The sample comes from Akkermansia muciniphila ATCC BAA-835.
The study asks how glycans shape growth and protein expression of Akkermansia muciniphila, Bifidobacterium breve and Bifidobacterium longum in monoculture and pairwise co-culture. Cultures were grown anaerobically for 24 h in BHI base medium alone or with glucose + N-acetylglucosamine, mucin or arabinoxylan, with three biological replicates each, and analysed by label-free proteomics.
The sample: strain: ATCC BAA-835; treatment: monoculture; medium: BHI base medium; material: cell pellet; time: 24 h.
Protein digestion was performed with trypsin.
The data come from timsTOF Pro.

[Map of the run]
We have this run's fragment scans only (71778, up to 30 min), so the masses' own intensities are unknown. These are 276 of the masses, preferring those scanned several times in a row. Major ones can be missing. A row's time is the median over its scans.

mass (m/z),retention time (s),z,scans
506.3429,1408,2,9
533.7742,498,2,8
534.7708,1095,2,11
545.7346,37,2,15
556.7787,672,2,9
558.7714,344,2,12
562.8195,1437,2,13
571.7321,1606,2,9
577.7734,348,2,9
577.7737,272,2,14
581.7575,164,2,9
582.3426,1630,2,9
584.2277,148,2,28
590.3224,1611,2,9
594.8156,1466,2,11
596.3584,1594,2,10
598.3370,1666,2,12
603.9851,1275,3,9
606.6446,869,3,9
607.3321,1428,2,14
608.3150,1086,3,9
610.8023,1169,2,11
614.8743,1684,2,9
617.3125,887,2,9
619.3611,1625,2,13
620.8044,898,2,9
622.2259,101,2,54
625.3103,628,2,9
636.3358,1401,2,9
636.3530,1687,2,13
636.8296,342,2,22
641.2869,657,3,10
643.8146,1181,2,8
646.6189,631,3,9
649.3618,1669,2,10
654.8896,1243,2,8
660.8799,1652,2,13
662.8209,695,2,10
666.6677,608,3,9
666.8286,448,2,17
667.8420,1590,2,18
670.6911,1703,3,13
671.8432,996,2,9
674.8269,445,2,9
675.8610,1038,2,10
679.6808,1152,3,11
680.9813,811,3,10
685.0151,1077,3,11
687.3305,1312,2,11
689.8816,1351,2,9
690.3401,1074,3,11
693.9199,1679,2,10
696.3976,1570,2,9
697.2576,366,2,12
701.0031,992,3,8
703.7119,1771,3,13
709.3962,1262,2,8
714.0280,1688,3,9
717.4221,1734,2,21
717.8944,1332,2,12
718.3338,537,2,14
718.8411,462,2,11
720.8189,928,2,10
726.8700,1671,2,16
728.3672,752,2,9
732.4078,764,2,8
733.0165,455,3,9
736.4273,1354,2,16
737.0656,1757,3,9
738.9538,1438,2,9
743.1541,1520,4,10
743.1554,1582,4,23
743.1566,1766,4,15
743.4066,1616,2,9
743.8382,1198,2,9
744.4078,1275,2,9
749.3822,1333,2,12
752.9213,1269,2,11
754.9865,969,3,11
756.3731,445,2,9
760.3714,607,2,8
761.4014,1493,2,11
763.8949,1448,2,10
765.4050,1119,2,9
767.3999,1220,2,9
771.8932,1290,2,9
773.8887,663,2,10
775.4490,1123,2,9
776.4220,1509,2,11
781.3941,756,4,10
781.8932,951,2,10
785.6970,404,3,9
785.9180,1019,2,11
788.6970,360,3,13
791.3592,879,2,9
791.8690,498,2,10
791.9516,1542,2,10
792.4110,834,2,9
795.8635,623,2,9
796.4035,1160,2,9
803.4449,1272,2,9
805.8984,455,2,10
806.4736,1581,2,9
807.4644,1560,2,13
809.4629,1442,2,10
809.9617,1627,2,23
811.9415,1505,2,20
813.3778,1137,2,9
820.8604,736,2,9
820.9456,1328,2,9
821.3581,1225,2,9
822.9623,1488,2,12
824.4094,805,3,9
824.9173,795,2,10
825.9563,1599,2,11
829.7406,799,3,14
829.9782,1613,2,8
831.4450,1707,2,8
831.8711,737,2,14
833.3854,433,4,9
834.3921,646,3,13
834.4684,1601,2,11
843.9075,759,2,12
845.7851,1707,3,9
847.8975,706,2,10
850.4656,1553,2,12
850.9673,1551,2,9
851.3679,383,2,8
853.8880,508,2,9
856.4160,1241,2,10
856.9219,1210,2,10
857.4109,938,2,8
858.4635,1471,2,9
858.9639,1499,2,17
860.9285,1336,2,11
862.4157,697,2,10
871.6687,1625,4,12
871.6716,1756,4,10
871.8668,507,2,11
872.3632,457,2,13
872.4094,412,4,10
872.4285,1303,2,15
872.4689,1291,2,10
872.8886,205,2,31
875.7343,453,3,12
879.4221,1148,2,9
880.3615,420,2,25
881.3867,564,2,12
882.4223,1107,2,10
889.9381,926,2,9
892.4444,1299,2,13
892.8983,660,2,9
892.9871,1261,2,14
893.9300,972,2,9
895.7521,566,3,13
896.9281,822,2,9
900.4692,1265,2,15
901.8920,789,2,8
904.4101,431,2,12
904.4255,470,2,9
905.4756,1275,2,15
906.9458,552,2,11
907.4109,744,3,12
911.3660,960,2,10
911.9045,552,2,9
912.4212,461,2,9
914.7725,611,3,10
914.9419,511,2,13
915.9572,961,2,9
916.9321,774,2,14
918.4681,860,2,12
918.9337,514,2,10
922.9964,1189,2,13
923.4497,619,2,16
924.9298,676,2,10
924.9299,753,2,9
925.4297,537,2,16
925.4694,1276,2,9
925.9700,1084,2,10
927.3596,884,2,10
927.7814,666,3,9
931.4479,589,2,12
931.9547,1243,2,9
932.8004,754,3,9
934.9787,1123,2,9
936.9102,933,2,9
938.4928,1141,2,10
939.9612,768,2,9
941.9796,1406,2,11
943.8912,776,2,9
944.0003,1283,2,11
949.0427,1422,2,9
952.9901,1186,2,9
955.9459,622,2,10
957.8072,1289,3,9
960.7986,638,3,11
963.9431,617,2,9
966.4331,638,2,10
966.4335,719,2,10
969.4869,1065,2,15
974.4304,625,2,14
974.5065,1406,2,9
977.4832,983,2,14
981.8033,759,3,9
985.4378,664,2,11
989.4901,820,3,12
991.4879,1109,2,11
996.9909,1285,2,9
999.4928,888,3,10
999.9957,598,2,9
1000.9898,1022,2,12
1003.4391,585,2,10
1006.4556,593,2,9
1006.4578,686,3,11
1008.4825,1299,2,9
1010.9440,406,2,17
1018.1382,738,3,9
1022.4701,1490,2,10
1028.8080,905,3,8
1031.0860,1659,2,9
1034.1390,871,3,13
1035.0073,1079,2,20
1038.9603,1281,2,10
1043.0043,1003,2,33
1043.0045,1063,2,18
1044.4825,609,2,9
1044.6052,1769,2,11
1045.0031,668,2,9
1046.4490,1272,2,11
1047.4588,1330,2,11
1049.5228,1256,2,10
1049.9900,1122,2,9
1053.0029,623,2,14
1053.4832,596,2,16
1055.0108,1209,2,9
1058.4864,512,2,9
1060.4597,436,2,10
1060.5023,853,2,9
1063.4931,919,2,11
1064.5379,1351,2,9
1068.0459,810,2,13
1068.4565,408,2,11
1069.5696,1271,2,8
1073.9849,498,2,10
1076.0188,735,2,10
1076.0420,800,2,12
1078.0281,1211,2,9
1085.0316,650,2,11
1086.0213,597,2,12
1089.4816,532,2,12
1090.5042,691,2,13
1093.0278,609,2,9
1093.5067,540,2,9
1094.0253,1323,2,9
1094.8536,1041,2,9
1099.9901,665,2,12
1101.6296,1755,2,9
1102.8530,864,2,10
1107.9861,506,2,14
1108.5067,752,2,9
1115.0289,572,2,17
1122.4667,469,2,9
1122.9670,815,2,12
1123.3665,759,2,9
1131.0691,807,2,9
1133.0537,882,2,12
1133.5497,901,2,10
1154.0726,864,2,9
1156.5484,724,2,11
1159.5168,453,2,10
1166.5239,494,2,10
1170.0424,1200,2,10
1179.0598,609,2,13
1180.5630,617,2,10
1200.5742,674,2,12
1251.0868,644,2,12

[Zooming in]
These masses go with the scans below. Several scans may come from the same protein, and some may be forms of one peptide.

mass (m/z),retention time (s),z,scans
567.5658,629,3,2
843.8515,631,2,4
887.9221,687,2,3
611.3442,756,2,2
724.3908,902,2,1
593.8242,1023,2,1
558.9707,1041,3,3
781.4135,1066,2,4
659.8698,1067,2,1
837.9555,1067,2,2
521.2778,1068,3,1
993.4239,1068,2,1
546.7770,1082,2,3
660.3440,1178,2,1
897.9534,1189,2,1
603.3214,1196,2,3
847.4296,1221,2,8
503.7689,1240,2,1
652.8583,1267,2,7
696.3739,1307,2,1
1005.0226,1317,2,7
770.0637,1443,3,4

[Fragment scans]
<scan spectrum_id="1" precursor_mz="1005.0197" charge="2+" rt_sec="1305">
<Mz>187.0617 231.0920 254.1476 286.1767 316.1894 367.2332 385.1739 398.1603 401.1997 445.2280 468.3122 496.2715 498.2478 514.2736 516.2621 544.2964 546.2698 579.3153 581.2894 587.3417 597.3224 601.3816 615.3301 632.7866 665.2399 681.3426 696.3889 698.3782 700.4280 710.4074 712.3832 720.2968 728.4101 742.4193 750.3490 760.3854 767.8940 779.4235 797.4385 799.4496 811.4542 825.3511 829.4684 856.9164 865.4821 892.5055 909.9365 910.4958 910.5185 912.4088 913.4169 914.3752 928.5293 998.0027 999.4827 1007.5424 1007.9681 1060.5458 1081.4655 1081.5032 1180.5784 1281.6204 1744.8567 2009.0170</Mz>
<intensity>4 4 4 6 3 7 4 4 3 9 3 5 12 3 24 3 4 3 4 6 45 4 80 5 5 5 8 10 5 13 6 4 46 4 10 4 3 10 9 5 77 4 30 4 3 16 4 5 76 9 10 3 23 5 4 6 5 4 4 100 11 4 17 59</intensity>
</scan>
Labelled peaks: 750.3490 -> y6, 913.4169 -> y7, 1081.5032 -> y9, 1180.5784 -> y10, 1281.6204 -> y11, 316.1894 -> b3, 445.2280 -> b4, 516.2621 -> b5, 615.3301 -> b6, 728.4101 -> b7, 829.4684 -> b8, 928.5293 -> b9, 498.2478 -> b5-H2O, 597.3224 -> b6-H2O, 710.4074 -> b7-H2O, 811.4542 -> b8-H2O, 910.5185 -> b9-H2O, 587.3417 -> a6, 2009.0170 -> p, 401.1997 -> int TEAV
Peptide call: TITEAVITVPAYFNDAQR (confidence 99%)
Protein: Chaperone protein DnaK (dnaK, B2UKV6)

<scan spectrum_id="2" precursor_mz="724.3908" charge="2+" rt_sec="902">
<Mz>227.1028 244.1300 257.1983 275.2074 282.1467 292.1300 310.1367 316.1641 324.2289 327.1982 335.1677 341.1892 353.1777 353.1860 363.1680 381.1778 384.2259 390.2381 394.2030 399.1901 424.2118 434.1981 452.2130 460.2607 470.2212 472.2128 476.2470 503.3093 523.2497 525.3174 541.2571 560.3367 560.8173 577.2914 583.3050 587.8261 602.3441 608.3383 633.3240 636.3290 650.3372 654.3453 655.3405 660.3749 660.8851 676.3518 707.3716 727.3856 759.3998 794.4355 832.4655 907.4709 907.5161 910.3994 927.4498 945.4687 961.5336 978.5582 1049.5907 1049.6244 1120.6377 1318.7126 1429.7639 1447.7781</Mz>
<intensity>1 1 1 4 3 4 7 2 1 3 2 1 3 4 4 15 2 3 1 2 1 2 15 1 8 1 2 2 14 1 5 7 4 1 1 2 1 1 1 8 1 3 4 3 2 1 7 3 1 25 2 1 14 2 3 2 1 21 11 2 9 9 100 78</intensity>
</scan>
Labelled peaks: 275.2074 -> y2, 390.2381 -> y3, 503.3093 -> y4, 560.3367 -> y5, 794.4355 -> y7, 907.5161 -> y8, 978.5582 -> y9, 1049.5907 -> y10, 1120.6377 -> y11, 560.8173 -> y11^2, 1318.7126 -> y13, 227.1028 -> b2, 399.1901 -> b4, 470.2212 -> b5, 541.2571 -> b6, 654.3453 -> b7, 945.4687 -> b10, 961.5336 -> y9-NH3, 602.3441 -> y12-H2O^2, 310.1367 -> b3-H2O, 381.1778 -> b4-H2O, 452.2130 -> b5-H2O, 523.2497 -> b6-H2O, 636.3290 -> b7-H2O, 707.3716 -> b8-H2O, 927.4498 -> b10-H2O, 1447.7781 -> p, 244.1300 -> int DK, 292.1300 -> int AYG, 327.1982 -> int AAAL
Peptide call: EPTAAALAYGLDKK (confidence 99%)
Protein: Chaperone protein DnaK (dnaK, B2UKV6)

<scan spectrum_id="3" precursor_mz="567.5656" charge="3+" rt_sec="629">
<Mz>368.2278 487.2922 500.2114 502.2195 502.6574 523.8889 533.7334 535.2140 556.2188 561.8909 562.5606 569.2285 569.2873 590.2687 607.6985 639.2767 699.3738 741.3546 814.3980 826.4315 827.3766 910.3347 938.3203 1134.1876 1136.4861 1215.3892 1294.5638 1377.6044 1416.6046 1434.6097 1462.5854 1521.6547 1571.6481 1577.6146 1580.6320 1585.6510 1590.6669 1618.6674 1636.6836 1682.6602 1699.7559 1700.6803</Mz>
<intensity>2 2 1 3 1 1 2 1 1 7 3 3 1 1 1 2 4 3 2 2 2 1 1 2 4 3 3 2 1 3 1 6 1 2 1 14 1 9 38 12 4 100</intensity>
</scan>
Labelled peaks: no assignments
Peptide call: unknown

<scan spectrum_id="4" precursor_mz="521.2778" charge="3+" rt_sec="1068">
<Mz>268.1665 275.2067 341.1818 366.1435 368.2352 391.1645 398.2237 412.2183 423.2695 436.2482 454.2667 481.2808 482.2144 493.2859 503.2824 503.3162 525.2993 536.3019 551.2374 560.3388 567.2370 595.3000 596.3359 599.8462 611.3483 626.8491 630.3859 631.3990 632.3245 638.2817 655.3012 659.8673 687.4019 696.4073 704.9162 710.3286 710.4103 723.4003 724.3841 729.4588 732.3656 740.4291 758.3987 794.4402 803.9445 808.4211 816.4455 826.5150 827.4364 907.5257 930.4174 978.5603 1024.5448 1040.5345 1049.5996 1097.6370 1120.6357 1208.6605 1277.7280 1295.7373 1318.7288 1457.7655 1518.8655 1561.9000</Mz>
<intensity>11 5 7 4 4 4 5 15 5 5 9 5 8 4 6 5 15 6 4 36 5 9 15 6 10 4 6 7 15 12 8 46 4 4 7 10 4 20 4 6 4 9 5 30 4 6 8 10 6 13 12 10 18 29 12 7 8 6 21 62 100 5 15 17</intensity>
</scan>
Against scan 2, the neutral mass is about 114.04 Da heavier. Shared peaks include scan 2's y4, y5, y7, y8, y9, y10, y11 and y13. Moved by the same mass: that scan's b6 to 655.3012 (b7 here).
Labelled peaks: 275.2067 -> y2, 503.3162 -> y4, 560.3388 -> y5, 723.4003 -> y6, 794.4402 -> y7, 907.5257 -> y8, 454.2667 -> y8^2, 978.5603 -> y9, 1049.5996 -> y10, 525.2993 -> y10^2, 1120.6357 -> y11, 611.3483 -> y12^2, 1318.7288 -> y13, 659.8673 -> y13^2, 724.3841 -> y14^2, 655.3012 -> b7, 567.2370 -> b6-NH3, 638.2817 -> b7-NH3, 341.1818 -> int PTAA, 412.2183 -> int PTAAA
Peptide call: NEPTAAALAYGLDKK (confidence 99%)
Protein: Chaperone protein DnaK (dnaK, B2UKV6)

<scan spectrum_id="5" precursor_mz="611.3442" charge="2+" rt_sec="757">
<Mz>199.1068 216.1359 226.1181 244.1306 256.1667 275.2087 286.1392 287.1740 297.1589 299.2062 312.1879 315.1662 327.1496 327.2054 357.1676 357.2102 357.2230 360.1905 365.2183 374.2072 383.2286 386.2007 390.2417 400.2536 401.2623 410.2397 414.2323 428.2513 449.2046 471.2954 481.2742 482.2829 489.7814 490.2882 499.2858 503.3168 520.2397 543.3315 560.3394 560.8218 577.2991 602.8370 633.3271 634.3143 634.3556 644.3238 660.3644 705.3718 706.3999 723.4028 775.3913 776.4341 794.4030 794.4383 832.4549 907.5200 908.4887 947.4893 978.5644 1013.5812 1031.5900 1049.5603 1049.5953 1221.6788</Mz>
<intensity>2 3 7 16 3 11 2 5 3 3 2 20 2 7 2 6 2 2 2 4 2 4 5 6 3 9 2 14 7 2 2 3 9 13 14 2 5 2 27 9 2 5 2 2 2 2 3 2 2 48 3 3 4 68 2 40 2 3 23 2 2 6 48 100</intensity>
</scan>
Against scan 2, the neutral mass is about 226.09 Da lighter. Recurring here: scan 2's y3, y4, y5, y7, y8, y9, y10 and y11^2. Moved by the same mass: scan 2's b5 to 244.1306 (b3 here), b6 to 315.1662 (b4 here), b7 to 428.2513 (b5 here).
Labelled peaks: 275.2087 -> y2, 390.2417 -> y3, 503.3168 -> y4, 560.3394 -> y5, 723.4028 -> y6, 794.4383 -> y7, 907.5200 -> y8, 978.5644 -> y9, 489.7814 -> y9^2, 1049.5953 -> y10, 560.8218 -> y11^2, 244.1306 -> b3, 315.1662 -> b4, 428.2513 -> b5, 499.2858 -> b6, 832.4549 -> b9, 947.4893 -> b10, 776.4341 -> y7-H2O, 1031.5900 -> y10-H2O, 226.1181 -> b3-H2O, 297.1589 -> b4-H2O, 410.2397 -> b5-H2O, 481.2742 -> b6-H2O, 216.1359 -> a3, 400.2536 -> a5, 471.2954 -> a6, 602.8370 -> p-NH3^2, 1221.6788 -> p, 256.1667 -> int AAL, 286.1392 -> int GLD, 357.2102 -> int LDK, 414.2323 -> int GLDK, 449.2046 -> int YGLD
Peptide call: TAAALAYGLDKK (confidence 99%)
Protein: Chaperone protein DnaK (dnaK, B2UKV6)

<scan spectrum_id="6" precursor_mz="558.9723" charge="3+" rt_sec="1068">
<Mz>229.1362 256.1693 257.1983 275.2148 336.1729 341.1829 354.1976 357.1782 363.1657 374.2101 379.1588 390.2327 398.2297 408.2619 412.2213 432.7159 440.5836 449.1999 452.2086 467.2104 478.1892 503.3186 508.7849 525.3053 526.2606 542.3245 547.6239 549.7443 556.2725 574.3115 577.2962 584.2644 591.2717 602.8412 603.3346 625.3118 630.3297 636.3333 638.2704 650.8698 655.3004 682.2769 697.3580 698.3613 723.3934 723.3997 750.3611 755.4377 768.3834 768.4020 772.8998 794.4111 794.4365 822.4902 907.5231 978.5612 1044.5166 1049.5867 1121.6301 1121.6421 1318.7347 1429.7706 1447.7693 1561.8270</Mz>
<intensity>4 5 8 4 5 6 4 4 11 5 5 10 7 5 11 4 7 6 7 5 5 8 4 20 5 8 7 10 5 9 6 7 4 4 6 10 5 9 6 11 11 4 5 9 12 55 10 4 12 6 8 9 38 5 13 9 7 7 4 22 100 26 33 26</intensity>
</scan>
Compared with scan 4, the neutral mass is about 113.08 Da heavier. Recurring here: that scan's y4, y6, y7, y8, y9, y10, y10^2 and y13. Moved by the same mass: that scan's b7 to 768.3834 (b8 here).
Labelled peaks: 390.2327 -> y3, 503.3186 -> y4, 723.3997 -> y6, 794.4365 -> y7, 907.5231 -> y8, 978.5612 -> y9, 1049.5867 -> y10, 525.3053 -> y10^2, 1318.7347 -> y13, 1447.7693 -> y14, 1561.8270 -> y15, 357.1782 -> b3, 697.3580 -> b7, 768.3834 -> b8, 257.1983 -> y2-H2O, 542.3245 -> y5-H2O, 602.8412 -> y12-NH3^2, 650.8698 -> y13-H2O^2, 1429.7706 -> y14-H2O, 772.8998 -> y15-NH3^2, 341.1829 -> int PTAA, 412.2213 -> int PTAAA, 449.1999 -> int YGLD
Peptide call: INEPTAAALAYGLDKK (confidence 99%)
Protein: Chaperone protein DnaK (dnaK, B2UKV6)

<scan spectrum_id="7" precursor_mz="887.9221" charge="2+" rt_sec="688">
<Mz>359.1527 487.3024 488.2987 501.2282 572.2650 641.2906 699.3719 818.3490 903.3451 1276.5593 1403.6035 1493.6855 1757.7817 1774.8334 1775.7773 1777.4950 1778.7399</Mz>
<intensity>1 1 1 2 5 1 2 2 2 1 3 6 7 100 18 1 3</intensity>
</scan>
Labelled peaks: 487.3024 -> y4, 699.3719 -> y6, 1774.8334 -> p
Peptide call: KDSGMDLSNQPDAIQR (confidence 60%)
Protein: Chaperone protein DnaK (dnaK, B2UKV6), if the peptide is right

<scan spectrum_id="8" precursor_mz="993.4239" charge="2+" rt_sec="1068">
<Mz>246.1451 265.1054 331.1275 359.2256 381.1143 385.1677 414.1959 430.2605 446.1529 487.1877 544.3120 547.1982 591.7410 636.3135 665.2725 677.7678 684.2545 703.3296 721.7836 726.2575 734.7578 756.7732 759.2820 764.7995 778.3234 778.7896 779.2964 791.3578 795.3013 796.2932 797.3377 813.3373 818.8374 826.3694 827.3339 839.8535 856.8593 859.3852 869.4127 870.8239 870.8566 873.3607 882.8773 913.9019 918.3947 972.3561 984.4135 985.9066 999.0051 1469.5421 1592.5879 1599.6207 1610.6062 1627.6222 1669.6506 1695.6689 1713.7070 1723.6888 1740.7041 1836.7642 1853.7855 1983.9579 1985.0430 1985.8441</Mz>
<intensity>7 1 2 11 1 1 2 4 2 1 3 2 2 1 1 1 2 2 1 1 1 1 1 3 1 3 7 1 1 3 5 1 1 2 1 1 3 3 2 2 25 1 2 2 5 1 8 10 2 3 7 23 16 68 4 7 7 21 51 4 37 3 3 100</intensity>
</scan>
Labelled peaks: 246.1451 -> y2, 359.2256 -> y3, 430.2605 -> y4, 544.3120 -> y5, 331.1275 -> b4, 446.1529 -> b5, 547.1982 -> b6, 684.2545 -> b7, 797.3377 -> b8, 721.7836 -> b14^2, 778.7896 -> b15^2, 1627.6222 -> b16, 1740.7041 -> b17, 870.8566 -> b17^2, 1853.7855 -> b18, 1610.6062 -> b16-NH3, 1723.6888 -> b17-NH3, 1836.7642 -> b18-NH3, 918.3947 -> b18-H2O^2, 1599.6207 -> a16, 984.4135 -> p-H2O^2, 1985.8441 -> p, 414.1959 -> int DNAI
Peptide call: ASDGDTHLGGDDWDNAIIN (confidence 99%)
Protein: Chaperone protein DnaK (dnaK, B2UKV6)

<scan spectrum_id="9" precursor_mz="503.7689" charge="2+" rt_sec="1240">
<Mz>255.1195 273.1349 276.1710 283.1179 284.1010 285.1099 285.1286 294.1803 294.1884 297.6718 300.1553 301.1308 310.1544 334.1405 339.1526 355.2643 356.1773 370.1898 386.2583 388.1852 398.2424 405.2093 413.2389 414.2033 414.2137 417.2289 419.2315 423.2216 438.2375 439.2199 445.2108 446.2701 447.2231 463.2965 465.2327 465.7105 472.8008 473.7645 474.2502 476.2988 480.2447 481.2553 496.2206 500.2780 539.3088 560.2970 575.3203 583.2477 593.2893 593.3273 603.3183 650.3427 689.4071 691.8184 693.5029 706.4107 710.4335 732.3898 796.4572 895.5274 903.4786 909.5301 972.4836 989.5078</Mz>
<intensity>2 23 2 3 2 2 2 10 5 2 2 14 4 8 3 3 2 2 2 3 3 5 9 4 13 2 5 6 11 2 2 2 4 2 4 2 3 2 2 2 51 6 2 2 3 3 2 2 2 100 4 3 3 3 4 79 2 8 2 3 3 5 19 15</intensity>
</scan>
Labelled peaks: 294.1803 -> y2, 423.2216 -> y3, 480.2447 -> y4, 593.3273 -> y5, 706.4107 -> y6, 301.1308 -> b2, 414.2137 -> b3, 276.1710 -> y2-H2O, 405.2093 -> y3-H2O, 575.3203 -> y5-H2O, 438.2375 -> y7-NH3^2, 283.1179 -> b2-H2O, 284.1010 -> b2-NH3, 273.1349 -> a2, 300.1553 -> int IGE, 334.1405 -> int GEF, 413.2389 -> int IIGE, 447.2231 -> int IGEF
Peptide call: NWIIGEFK (confidence 99%)
Protein: Chaperone protein DnaK (dnaK, B2UKV6)

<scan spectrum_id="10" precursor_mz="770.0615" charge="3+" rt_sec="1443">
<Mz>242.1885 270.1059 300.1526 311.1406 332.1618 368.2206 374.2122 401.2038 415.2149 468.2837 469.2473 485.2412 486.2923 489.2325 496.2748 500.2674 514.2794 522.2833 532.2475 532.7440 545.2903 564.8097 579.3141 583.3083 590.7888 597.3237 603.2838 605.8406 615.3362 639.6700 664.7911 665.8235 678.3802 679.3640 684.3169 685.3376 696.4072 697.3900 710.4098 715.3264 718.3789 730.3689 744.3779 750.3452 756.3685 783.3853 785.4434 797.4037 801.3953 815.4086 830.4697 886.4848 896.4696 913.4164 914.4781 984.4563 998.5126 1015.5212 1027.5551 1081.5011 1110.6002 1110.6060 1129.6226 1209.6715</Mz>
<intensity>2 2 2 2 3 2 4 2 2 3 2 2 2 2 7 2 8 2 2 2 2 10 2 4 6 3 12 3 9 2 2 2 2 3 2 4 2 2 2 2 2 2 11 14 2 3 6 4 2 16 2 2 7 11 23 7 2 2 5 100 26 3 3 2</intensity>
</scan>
Compared with scan 1, this peptide measures about 299.14 Da heavier. Recurring here: that scan's y6, y7 and y9. Shifted by that mass: that scan's b3 to 615.3362 (b6 here), b4 to 744.3779 (b7 here), b5 to 815.4086 (b8 here), b6 to 914.4781 (b9 here), b7 to 1027.5551 (b10 here).
Labelled peaks: 374.2122 -> y3, 489.2325 -> y4, 603.2838 -> y5, 750.3452 -> y6, 913.4164 -> y7, 984.4563 -> y8, 1081.5011 -> y9, 590.7888 -> y10^2, 300.1526 -> b3, 401.2038 -> b4, 514.2794 -> b5, 615.3362 -> b6, 744.3779 -> b7, 815.4086 -> b8, 914.4781 -> b9, 1027.5551 -> b10, 532.2475 -> y9-H2O^2, 532.7440 -> y9-NH3^2, 496.2748 -> b5-H2O, 597.3237 -> b6-H2O, 797.4037 -> b8-H2O, 896.4696 -> b9-H2O, 1110.6060 -> b11-H2O, 1209.6715 -> b12-H2O, 486.2923 -> a5, 886.4848 -> a9, 332.1618 -> int PAY, 415.2149 -> int ITEA
Peptide call: LGETITEAVITVPAYFNDAQR (confidence 99%)
Protein: Chaperone protein DnaK (dnaK, B2UKV6)

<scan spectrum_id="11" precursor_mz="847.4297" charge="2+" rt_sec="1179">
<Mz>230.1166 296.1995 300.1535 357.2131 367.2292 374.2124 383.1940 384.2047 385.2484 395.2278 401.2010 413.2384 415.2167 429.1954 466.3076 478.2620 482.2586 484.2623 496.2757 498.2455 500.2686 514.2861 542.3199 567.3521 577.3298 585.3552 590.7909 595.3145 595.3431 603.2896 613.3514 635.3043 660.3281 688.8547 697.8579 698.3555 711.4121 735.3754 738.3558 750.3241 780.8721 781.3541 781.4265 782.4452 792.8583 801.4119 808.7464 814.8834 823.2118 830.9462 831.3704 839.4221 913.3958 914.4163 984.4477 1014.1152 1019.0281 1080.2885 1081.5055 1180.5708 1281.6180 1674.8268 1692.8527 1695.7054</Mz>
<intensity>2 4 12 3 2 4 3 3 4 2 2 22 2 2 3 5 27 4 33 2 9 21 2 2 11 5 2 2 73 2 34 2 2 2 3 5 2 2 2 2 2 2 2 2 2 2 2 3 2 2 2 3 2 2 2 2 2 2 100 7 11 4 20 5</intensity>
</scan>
Against scan 1, this peptide measures about 315.18 Da lighter. Recurring here: scan 1's y9, y10 and y11. Moved by the same mass: that scan's b6 to 300.1535 (b3 here), b7 to 413.2384 (b4 here), b8 to 514.2861 (b5 here), b9 to 613.3514 (b6 here).
Labelled peaks: 374.2124 -> y3, 603.2896 -> y5, 984.4477 -> y8, 1081.5055 -> y9, 1180.5708 -> y10, 590.7909 -> y10^2, 1281.6180 -> y11, 697.8579 -> y12^2, 300.1535 -> b3, 413.2384 -> b4, 514.2861 -> b5, 613.3514 -> b6, 688.8547 -> y12-H2O^2, 395.2278 -> b4-H2O, 496.2757 -> b5-H2O, 595.3431 -> b6-H2O, 585.3552 -> a6
Peptide call: EAVITVPAYFNDAQR (confidence 99%)
Protein: Chaperone protein DnaK (dnaK, B2UKV6)

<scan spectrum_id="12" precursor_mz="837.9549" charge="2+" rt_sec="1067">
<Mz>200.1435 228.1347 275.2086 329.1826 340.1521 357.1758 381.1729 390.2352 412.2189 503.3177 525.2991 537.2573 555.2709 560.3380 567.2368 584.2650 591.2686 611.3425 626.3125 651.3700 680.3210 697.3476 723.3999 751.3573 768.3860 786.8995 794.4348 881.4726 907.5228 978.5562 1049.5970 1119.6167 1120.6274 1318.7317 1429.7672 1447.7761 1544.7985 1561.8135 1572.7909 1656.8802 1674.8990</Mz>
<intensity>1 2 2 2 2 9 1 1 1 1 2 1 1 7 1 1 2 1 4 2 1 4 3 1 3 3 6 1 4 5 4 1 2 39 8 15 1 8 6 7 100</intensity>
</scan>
Same neutral mass as scan 6, at another charge and at about the same time. Shared peaks include that scan's y7, y8, y9, y10, y10^2, y13, y14 and y15.
Labelled peaks: 275.2086 -> y2, 390.2352 -> y3, 503.3177 -> y4, 560.3380 -> y5, 723.3999 -> y6, 794.4348 -> y7, 907.5228 -> y8, 978.5562 -> y9, 1049.5970 -> y10, 525.2991 -> y10^2, 1120.6274 -> y11, 611.3425 -> y12^2, 1318.7317 -> y13, 1447.7761 -> y14, 1561.8135 -> y15, 228.1347 -> b2, 357.1758 -> b3, 555.2709 -> b5, 626.3125 -> b6, 697.3476 -> b7, 768.3860 -> b8, 881.4726 -> b9, 1429.7672 -> y14-H2O, 1544.7985 -> y15-NH3, 340.1521 -> b3-NH3, 680.3210 -> b7-NH3, 751.3573 -> b8-NH3, 329.1826 -> a3, 1674.8990 -> p, 412.2189 -> int PTAAA
Peptide call: INEPTAAALAYGLDKK (confidence 99%)
Protein: Chaperone protein DnaK (dnaK, B2UKV6)

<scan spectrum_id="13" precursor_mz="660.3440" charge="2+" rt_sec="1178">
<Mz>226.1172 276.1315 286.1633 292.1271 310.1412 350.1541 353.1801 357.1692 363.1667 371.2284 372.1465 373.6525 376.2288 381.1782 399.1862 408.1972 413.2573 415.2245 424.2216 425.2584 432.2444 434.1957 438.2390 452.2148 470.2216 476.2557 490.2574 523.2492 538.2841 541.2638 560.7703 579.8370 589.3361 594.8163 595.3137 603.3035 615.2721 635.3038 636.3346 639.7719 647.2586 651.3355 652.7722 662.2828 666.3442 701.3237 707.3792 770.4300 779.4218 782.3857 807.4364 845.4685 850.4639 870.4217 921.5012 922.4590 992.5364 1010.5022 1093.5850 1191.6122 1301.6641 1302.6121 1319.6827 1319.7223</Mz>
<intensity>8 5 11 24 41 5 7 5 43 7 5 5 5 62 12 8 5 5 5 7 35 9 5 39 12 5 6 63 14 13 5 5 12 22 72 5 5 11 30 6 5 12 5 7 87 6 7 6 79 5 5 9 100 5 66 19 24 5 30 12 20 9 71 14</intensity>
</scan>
Relative to scan 2, this peptide measures about 128.09 Da lighter. Recurring here: scan 2's b4, b5 and b6. Shifted by that mass: that scan's y5 to 432.2444 (y4 here), y7 to 666.3442 (y6 here), y8 to 779.4218 (y7 here), y9 to 850.4639 (y8 here), y10 to 921.5012 (y9 here).
Labelled peaks: 432.2444 -> y4, 666.3442 -> y6, 779.4218 -> y7, 850.4639 -> y8, 921.5012 -> y9, 992.5364 -> y10, 1093.5850 -> y11, 399.1862 -> b4, 470.2216 -> b5, 541.2638 -> b6, 310.1412 -> b3-H2O, 381.1782 -> b4-H2O, 452.2148 -> b5-H2O, 523.2492 -> b6-H2O, 636.3346 -> b7-H2O, 651.3355 -> p-H2O^2, 1319.6827 -> p, 292.1271 -> int AYG
Peptide call: EPTAAALAYGLDK (confidence 99%)
Protein: Chaperone protein DnaK (dnaK, B2UKV6)

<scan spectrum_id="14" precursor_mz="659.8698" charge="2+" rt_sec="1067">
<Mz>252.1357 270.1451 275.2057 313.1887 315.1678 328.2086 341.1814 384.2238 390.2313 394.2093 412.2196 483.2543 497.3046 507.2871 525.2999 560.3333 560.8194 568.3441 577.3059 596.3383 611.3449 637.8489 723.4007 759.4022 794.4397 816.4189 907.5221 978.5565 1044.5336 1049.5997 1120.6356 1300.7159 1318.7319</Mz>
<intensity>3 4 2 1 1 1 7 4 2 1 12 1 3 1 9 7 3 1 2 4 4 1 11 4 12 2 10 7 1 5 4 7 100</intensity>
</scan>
Compared with scan 5, this peptide measures about 97.05 Da heavier. The peaks in common include that scan's y3, y5, y6, y7, y8, y9, y10 and y11^2. Moved by the same mass: that scan's b3 to 341.1814 (b4 here), b4 to 412.2196 (b5 here), b5 to 525.2999 (b6 here), b6 to 596.3383 (b7 here), b10 to 1044.5336 (b11 here).
Labelled peaks: 275.2057 -> y2, 390.2313 -> y3, 560.3333 -> y5, 723.4007 -> y6, 794.4397 -> y7, 907.5221 -> y8, 978.5565 -> y9, 1049.5997 -> y10, 1120.6356 -> y11, 560.8194 -> y11^2, 611.3449 -> y12^2, 270.1451 -> b3, 341.1814 -> b4, 412.2196 -> b5, 525.2999 -> b6, 596.3383 -> b7, 759.4022 -> b8, 816.4189 -> b9, 1044.5336 -> b11, 252.1357 -> b3-H2O, 394.2093 -> b5-H2O, 507.2871 -> b6-H2O, 313.1887 -> a4, 384.2238 -> a5, 497.3046 -> a6, 568.3441 -> a7, 1318.7319 -> p, 315.1678 -> int TAAA
Peptide call: PTAAALAYGLDKK (confidence 99%)
Protein: Chaperone protein DnaK (dnaK, B2UKV6)

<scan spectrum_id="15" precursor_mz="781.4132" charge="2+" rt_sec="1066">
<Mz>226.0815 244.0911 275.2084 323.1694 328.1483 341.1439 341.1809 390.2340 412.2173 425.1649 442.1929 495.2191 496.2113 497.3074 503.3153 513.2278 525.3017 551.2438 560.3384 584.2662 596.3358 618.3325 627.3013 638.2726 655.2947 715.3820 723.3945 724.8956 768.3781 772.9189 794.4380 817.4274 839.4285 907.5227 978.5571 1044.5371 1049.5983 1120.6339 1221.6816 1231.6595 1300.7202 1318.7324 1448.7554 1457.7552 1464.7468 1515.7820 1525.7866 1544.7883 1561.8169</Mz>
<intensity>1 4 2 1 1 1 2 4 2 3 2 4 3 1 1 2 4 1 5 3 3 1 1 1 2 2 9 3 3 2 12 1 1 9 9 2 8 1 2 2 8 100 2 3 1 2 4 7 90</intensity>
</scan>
Same neutral mass as scan 4, at another charge and at about the same time. Recurring here: scan 4's y6, y7, y8, y9, y10, y10^2, y11 and y13.
Labelled peaks: 275.2084 -> y2, 390.2340 -> y3, 503.3153 -> y4, 560.3384 -> y5, 723.3945 -> y6, 794.4380 -> y7, 907.5227 -> y8, 978.5571 -> y9, 1049.5983 -> y10, 525.3017 -> y10^2, 1120.6339 -> y11, 1221.6816 -> y12, 1318.7324 -> y13, 244.0911 -> b2, 341.1439 -> b3, 442.1929 -> b4, 513.2278 -> b5, 584.2662 -> b6, 655.2947 -> b7, 768.3781 -> b8, 839.4285 -> b9, 1300.7202 -> y13-H2O, 715.3820 -> y14-H2O^2, 226.0815 -> b2-H2O, 425.1649 -> b4-NH3, 495.2191 -> b5-H2O, 638.2726 -> b7-NH3, 1561.8169 -> p, 328.1483 -> int EPT, 341.1809 -> int PTAA, 412.2173 -> int PTAAA
Peptide call: NEPTAAALAYGLDKK (confidence 99%)
Protein: Chaperone protein DnaK (dnaK, B2UKV6)

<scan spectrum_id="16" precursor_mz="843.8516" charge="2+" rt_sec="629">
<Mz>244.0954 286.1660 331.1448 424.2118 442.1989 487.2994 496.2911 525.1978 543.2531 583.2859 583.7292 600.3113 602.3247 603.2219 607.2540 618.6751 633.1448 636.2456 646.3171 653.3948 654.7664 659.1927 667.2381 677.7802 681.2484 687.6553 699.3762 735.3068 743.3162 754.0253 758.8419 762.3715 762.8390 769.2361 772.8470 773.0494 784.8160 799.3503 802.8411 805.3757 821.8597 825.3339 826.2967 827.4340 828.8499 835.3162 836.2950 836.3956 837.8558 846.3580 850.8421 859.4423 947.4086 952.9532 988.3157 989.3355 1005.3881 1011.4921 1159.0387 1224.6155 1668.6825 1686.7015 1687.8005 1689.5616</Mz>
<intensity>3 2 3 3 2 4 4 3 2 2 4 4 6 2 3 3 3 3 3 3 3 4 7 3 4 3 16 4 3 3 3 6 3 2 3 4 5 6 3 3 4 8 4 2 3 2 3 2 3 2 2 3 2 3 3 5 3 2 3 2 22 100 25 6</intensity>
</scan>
Labelled peaks: 487.2994 -> y4, 602.3247 -> y5, 699.3762 -> y6, 827.4340 -> y7, 659.1927 -> b6, 988.3157 -> b9, 1011.4921 -> y9-NH3, 1686.7015 -> p
Peptide call: DSGM(ox)DLSNQPDAIQR + an aluminium ion in place of three protons (+23.958 Da) (site open) (confidence 40%)
Protein: Chaperone protein DnaK (dnaK, B2UKV6), if the peptide is right

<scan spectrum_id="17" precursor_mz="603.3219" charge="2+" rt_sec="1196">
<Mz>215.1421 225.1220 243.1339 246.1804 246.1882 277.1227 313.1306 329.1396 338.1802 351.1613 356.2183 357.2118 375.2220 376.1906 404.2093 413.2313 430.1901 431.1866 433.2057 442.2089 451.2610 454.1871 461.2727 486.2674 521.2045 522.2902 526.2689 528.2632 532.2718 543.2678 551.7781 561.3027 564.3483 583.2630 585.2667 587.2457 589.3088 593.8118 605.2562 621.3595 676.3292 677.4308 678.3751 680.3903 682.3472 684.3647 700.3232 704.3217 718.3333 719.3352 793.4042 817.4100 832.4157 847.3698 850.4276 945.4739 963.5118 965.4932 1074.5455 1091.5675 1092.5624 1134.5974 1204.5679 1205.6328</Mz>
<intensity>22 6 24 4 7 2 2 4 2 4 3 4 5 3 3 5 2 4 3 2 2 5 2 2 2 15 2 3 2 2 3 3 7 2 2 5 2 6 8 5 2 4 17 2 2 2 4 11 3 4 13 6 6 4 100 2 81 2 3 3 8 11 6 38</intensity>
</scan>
Labelled peaks: 246.1804 -> y2, 375.2220 -> y3, 522.2902 -> y4, 621.3595 -> y5, 678.3751 -> y6, 793.4042 -> y7, 850.4276 -> y8, 963.5118 -> y9, 1092.5624 -> y10, 243.1339 -> b2, 356.2183 -> b3, 413.2313 -> b4, 528.2632 -> b5, 684.3647 -> b7, 357.2118 -> y3-H2O, 832.4157 -> y8-H2O, 1074.5455 -> y10-H2O, 225.1220 -> b2-H2O, 215.1421 -> a2, 1205.6328 -> p, 433.2057 -> int GVFE
Peptide call: LEIGDGVFEVK (confidence 99%)
Protein: Chaperone protein DnaK (dnaK, B2UKV6)

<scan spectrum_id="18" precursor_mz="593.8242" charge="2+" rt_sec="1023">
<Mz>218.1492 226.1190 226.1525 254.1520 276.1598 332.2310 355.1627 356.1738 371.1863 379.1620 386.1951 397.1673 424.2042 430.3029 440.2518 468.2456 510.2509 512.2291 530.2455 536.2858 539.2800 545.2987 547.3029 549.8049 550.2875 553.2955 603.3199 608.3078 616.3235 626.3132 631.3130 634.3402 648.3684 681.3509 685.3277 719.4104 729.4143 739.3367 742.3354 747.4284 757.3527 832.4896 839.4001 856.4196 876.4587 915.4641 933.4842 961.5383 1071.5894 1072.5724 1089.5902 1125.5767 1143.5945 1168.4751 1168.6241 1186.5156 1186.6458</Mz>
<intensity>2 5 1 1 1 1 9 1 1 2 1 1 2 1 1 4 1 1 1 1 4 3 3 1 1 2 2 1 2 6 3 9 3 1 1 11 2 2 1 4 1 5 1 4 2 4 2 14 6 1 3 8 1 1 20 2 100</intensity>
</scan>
Labelled peaks: 218.1492 -> y2, 430.3029 -> y4, 648.3684 -> y6, 719.4104 -> y7, 832.4896 -> y8, 961.5383 -> y9, 1089.5902 -> y10, 545.2987 -> y10^2, 226.1190 -> b2, 355.1627 -> b3, 468.2456 -> b4, 539.2800 -> b5, 626.3132 -> b6, 757.3527 -> b7, 856.4196 -> b8, 1071.5894 -> y10-H2O, 1072.5724 -> y10-NH3, 608.3078 -> b6-H2O, 739.3367 -> b7-H2O, 839.4001 -> b8-NH3, 440.2518 -> a4, 1186.6458 -> p
Peptide call: PQEIASMVLAK (confidence 99%)
Protein: Chaperone protein DnaK (dnaK, B2UKV6)

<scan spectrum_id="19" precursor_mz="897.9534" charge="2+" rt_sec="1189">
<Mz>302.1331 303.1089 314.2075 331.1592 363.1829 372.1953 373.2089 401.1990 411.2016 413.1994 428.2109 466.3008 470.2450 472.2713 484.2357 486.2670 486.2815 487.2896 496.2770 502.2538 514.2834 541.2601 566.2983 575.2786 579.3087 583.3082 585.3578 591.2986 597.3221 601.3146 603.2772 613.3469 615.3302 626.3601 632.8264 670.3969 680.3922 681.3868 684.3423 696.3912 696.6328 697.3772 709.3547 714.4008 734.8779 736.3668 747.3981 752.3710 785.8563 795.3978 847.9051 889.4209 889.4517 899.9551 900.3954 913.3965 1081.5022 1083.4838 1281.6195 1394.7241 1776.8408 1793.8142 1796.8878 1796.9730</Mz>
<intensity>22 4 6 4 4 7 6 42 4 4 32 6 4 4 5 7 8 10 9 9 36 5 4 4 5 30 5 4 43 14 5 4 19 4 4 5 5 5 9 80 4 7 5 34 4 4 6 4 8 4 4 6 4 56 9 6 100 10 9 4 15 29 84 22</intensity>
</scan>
Relative to scan 11, this peptide measures about 101.05 Da heavier. Shared peaks include that scan's y5, y9 and y11. Moved by the same mass: that scan's b3 to 401.1990 (b4 here), b4 to 514.2834 (b5 here), b5 to 615.3302 (b6 here), b6 to 714.4008 (b7 here).
Labelled peaks: 603.2772 -> y5, 1081.5022 -> y9, 541.2601 -> y9^2, 1281.6195 -> y11, 1394.7241 -> y12, 747.3981 -> y13^2, 302.1331 -> b3, 401.1990 -> b4, 514.2834 -> b5, 615.3302 -> b6, 714.4008 -> b7, 496.2770 -> b5-H2O, 597.3221 -> b6-H2O, 696.3912 -> b7-H2O, 373.2089 -> a4, 889.4517 -> p-NH3^2, 314.2075 -> int VIT
Peptide call: TEAVITVPAYFNDAQR (confidence 85%)
Protein: Chaperone protein DnaK (dnaK, B2UKV6)

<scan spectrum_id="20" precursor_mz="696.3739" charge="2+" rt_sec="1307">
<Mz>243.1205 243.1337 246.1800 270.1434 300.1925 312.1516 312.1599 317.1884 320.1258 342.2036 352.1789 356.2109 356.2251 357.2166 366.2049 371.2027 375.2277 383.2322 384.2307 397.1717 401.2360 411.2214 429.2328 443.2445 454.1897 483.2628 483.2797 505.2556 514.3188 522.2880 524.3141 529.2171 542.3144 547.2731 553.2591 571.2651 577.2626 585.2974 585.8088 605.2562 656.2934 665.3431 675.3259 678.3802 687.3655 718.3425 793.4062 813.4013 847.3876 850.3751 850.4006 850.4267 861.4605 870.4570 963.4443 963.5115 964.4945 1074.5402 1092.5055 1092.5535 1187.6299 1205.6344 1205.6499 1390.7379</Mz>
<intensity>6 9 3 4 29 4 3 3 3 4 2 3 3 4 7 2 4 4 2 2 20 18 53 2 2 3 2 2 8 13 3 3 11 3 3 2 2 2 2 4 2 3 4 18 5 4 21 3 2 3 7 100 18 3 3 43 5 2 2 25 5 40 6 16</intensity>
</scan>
Relative to scan 17, this peptide measures about 186.10 Da heavier. The peaks in common include that scan's y2, y4, y6, y7, y8, y9 and y10. Shifted by that mass: scan 17's b2 to 429.2328 (b4 here), b3 to 542.3144 (b5 here), b7 to 870.4570 (b9 here).
Labelled peaks: 246.1800 -> y2, 522.2880 -> y4, 678.3802 -> y6, 793.4062 -> y7, 850.4267 -> y8, 963.5115 -> y9, 1092.5535 -> y10, 1205.6344 -> y11, 300.1925 -> b3, 429.2328 -> b4, 542.3144 -> b5, 870.4570 -> b9, 1074.5402 -> y10-H2O, 1187.6299 -> y11-H2O, 411.2214 -> b4-H2O, 401.2360 -> a4, 514.3188 -> a5, 687.3655 -> p-H2O^2, 243.1337 -> int LE, 342.2036 -> int VLE
Peptide call: SVLEIGDGVFEVK (confidence 99%)
Protein: Chaperone protein DnaK (dnaK, B2UKV6)

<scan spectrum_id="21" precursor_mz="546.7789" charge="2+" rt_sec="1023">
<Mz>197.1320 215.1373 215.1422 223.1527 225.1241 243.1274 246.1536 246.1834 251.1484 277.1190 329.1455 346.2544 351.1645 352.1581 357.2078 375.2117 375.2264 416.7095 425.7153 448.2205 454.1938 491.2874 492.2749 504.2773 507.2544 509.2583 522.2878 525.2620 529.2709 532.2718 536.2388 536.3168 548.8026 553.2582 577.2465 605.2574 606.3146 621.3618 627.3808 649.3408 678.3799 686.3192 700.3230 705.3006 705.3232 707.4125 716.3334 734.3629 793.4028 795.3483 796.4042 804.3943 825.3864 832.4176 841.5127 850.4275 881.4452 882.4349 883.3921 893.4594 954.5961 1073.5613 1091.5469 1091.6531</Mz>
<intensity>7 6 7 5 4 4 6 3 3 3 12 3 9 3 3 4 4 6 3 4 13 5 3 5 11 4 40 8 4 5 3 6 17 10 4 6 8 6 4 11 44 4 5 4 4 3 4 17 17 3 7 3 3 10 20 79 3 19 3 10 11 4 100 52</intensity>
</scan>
Relative to scan 17, the neutral mass is about 113.09 Da lighter. The peaks in common include scan 17's y2, y3, y4, y5, y6, y7 and y8.
Labelled peaks: 246.1834 -> y2, 375.2264 -> y3, 522.2878 -> y4, 621.3618 -> y5, 678.3799 -> y6, 793.4028 -> y7, 850.4275 -> y8, 425.7153 -> y8^2, 357.2078 -> y3-H2O, 504.2773 -> y4-H2O, 832.4176 -> y8-H2O, 416.7095 -> y8-H2O^2, 225.1241 -> b2-H2O, 454.1938 -> b5-H2O, 553.2582 -> b6-H2O, 700.3230 -> b7-H2O, 215.1373 -> a2, 329.1455 -> int GDGV
Peptide call: EIGDGVFEVK (confidence 99%)
Protein: Chaperone protein DnaK (dnaK, B2UKV6)

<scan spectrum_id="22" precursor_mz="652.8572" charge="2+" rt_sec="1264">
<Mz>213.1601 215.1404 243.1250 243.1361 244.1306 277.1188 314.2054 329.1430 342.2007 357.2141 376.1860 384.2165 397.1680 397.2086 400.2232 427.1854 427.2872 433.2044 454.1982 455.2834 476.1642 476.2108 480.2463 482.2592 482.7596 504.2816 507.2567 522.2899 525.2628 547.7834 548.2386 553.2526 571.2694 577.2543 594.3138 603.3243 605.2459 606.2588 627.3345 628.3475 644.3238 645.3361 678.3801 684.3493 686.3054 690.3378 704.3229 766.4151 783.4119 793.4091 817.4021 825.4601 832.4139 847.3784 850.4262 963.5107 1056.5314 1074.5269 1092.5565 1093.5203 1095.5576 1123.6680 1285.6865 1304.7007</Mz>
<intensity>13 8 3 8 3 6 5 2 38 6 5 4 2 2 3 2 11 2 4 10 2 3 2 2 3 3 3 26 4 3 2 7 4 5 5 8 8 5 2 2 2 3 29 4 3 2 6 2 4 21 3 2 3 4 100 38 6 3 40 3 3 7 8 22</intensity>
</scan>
Against scan 20, the neutral mass is about 87.03 Da lighter. Recurring here: that scan's y4, y6, y7, y8, y9 and y10. Moved by the same mass: scan 20's b3 to 213.1601 (b2 here), b4 to 342.2007 (b3 here), b5 to 455.2834 (b4 here), b9 to 783.4119 (b8 here).
Labelled peaks: 522.2899 -> y4, 678.3801 -> y6, 793.4091 -> y7, 397.2086 -> y7^2, 850.4262 -> y8, 963.5107 -> y9, 482.2592 -> y9^2, 1092.5565 -> y10, 603.3243 -> y11^2, 213.1601 -> b2, 342.2007 -> b3, 455.2834 -> b4, 627.3345 -> b6, 684.3493 -> b7, 783.4119 -> b8, 357.2141 -> y3-H2O, 504.2816 -> y4-H2O, 832.4139 -> y8-H2O, 1074.5269 -> y10-H2O, 594.3138 -> y11-H2O^2, 314.2054 -> a3, 427.2872 -> a4, 1304.7007 -> p, 277.1188 -> int FE, 329.1430 -> int GDGV, 376.1860 -> int VFE, 433.2044 -> int GVFE
Peptide call: VLEIGDGVFEVK (confidence 99%)
Protein: Chaperone protein DnaK (dnaK, B2UKV6)

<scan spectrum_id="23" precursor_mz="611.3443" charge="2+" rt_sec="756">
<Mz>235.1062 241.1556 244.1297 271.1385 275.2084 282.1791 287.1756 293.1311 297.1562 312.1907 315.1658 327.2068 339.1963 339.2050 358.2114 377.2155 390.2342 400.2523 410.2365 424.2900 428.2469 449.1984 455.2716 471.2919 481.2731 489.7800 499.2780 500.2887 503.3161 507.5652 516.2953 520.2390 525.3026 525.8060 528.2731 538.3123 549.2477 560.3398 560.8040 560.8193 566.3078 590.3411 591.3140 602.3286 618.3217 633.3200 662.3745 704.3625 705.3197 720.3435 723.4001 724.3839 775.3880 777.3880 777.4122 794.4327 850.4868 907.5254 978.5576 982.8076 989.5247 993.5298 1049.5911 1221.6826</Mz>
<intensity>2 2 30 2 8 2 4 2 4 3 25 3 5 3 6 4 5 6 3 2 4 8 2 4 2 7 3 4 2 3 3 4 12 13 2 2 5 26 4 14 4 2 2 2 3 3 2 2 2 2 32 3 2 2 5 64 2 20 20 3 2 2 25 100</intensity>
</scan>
The same precursor as scan 5 and at about the same time. Shared peaks include that scan's y5, y6, y7, y8, y9, y9^2, y10 and y11^2.
Labelled peaks: 275.2084 -> y2, 390.2342 -> y3, 503.3161 -> y4, 560.3398 -> y5, 723.4001 -> y6, 794.4327 -> y7, 907.5254 -> y8, 978.5576 -> y9, 489.7800 -> y9^2, 1049.5911 -> y10, 525.3026 -> y10^2, 560.8193 -> y11^2, 244.1297 -> b3, 315.1658 -> b4, 428.2469 -> b5, 499.2780 -> b6, 777.4122 -> y7-NH3, 516.2953 -> y10-H2O^2, 297.1562 -> b4-H2O, 410.2365 -> b5-H2O, 481.2731 -> b6-H2O, 400.2523 -> a5, 471.2919 -> a6, 602.3286 -> p-H2O^2, 1221.6826 -> p, 235.1062 -> int AY, 449.1984 -> int YGLD, 525.8060 -> y10^2 13C
Peptide call: TAAALAYGLDKK (confidence 99%)
Protein: Chaperone protein DnaK (dnaK, B2UKV6)

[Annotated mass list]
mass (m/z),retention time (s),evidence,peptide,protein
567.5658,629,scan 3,unknown,-
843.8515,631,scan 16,"DSGM(ox)DLSNQPDAIQR, carrying an aluminium ion in place of three protons (+23.958 Da) at an undetermined site (only a guess)","dnaK, if the peptide is right"
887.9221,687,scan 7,KDSGMDLSNQPDAIQR (uncertain),"dnaK, if the peptide is right"
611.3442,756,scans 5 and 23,TAAALAYGLDKK,dnaK
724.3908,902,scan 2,EPTAAALAYGLDKK,dnaK
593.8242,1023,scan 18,PQEIASMVLAK,dnaK
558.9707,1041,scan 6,INEPTAAALAYGLDKK,dnaK
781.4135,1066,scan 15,NEPTAAALAYGLDKK,dnaK
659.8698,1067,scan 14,PTAAALAYGLDKK,dnaK
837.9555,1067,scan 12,INEPTAAALAYGLDKK,dnaK
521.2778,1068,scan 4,NEPTAAALAYGLDKK,dnaK
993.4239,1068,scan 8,ASDGDTHLGGDDWDNAIIN,dnaK
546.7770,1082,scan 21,EIGDGVFEVK,dnaK
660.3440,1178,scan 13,EPTAAALAYGLDK,dnaK
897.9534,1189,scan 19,TEAVITVPAYFNDAQR,dnaK
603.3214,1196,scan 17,LEIGDGVFEVK,dnaK
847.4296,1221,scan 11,EAVITVPAYFNDAQR,dnaK
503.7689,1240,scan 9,NWIIGEFK,dnaK
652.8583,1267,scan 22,VLEIGDGVFEVK,dnaK
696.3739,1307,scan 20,SVLEIGDGVFEVK,dnaK
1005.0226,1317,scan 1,TITEAVITVPAYFNDAQR,dnaK
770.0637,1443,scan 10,LGETITEAVITVPAYFNDAQR,dnaK

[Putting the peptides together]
- Scans 1, 2, 4, 5, 6, 8, 9, 10, 11, 12, 13, 14, 15, 17, 18, 19, 20, 21, 22 and 23: 17 peptides of Chaperone protein DnaK (dnaK, B2UKV6). These scans cover residues 114-124, 133-153, 171-186 and 204-242 of its 642 residues. Scans 7 and 16 may belong here too.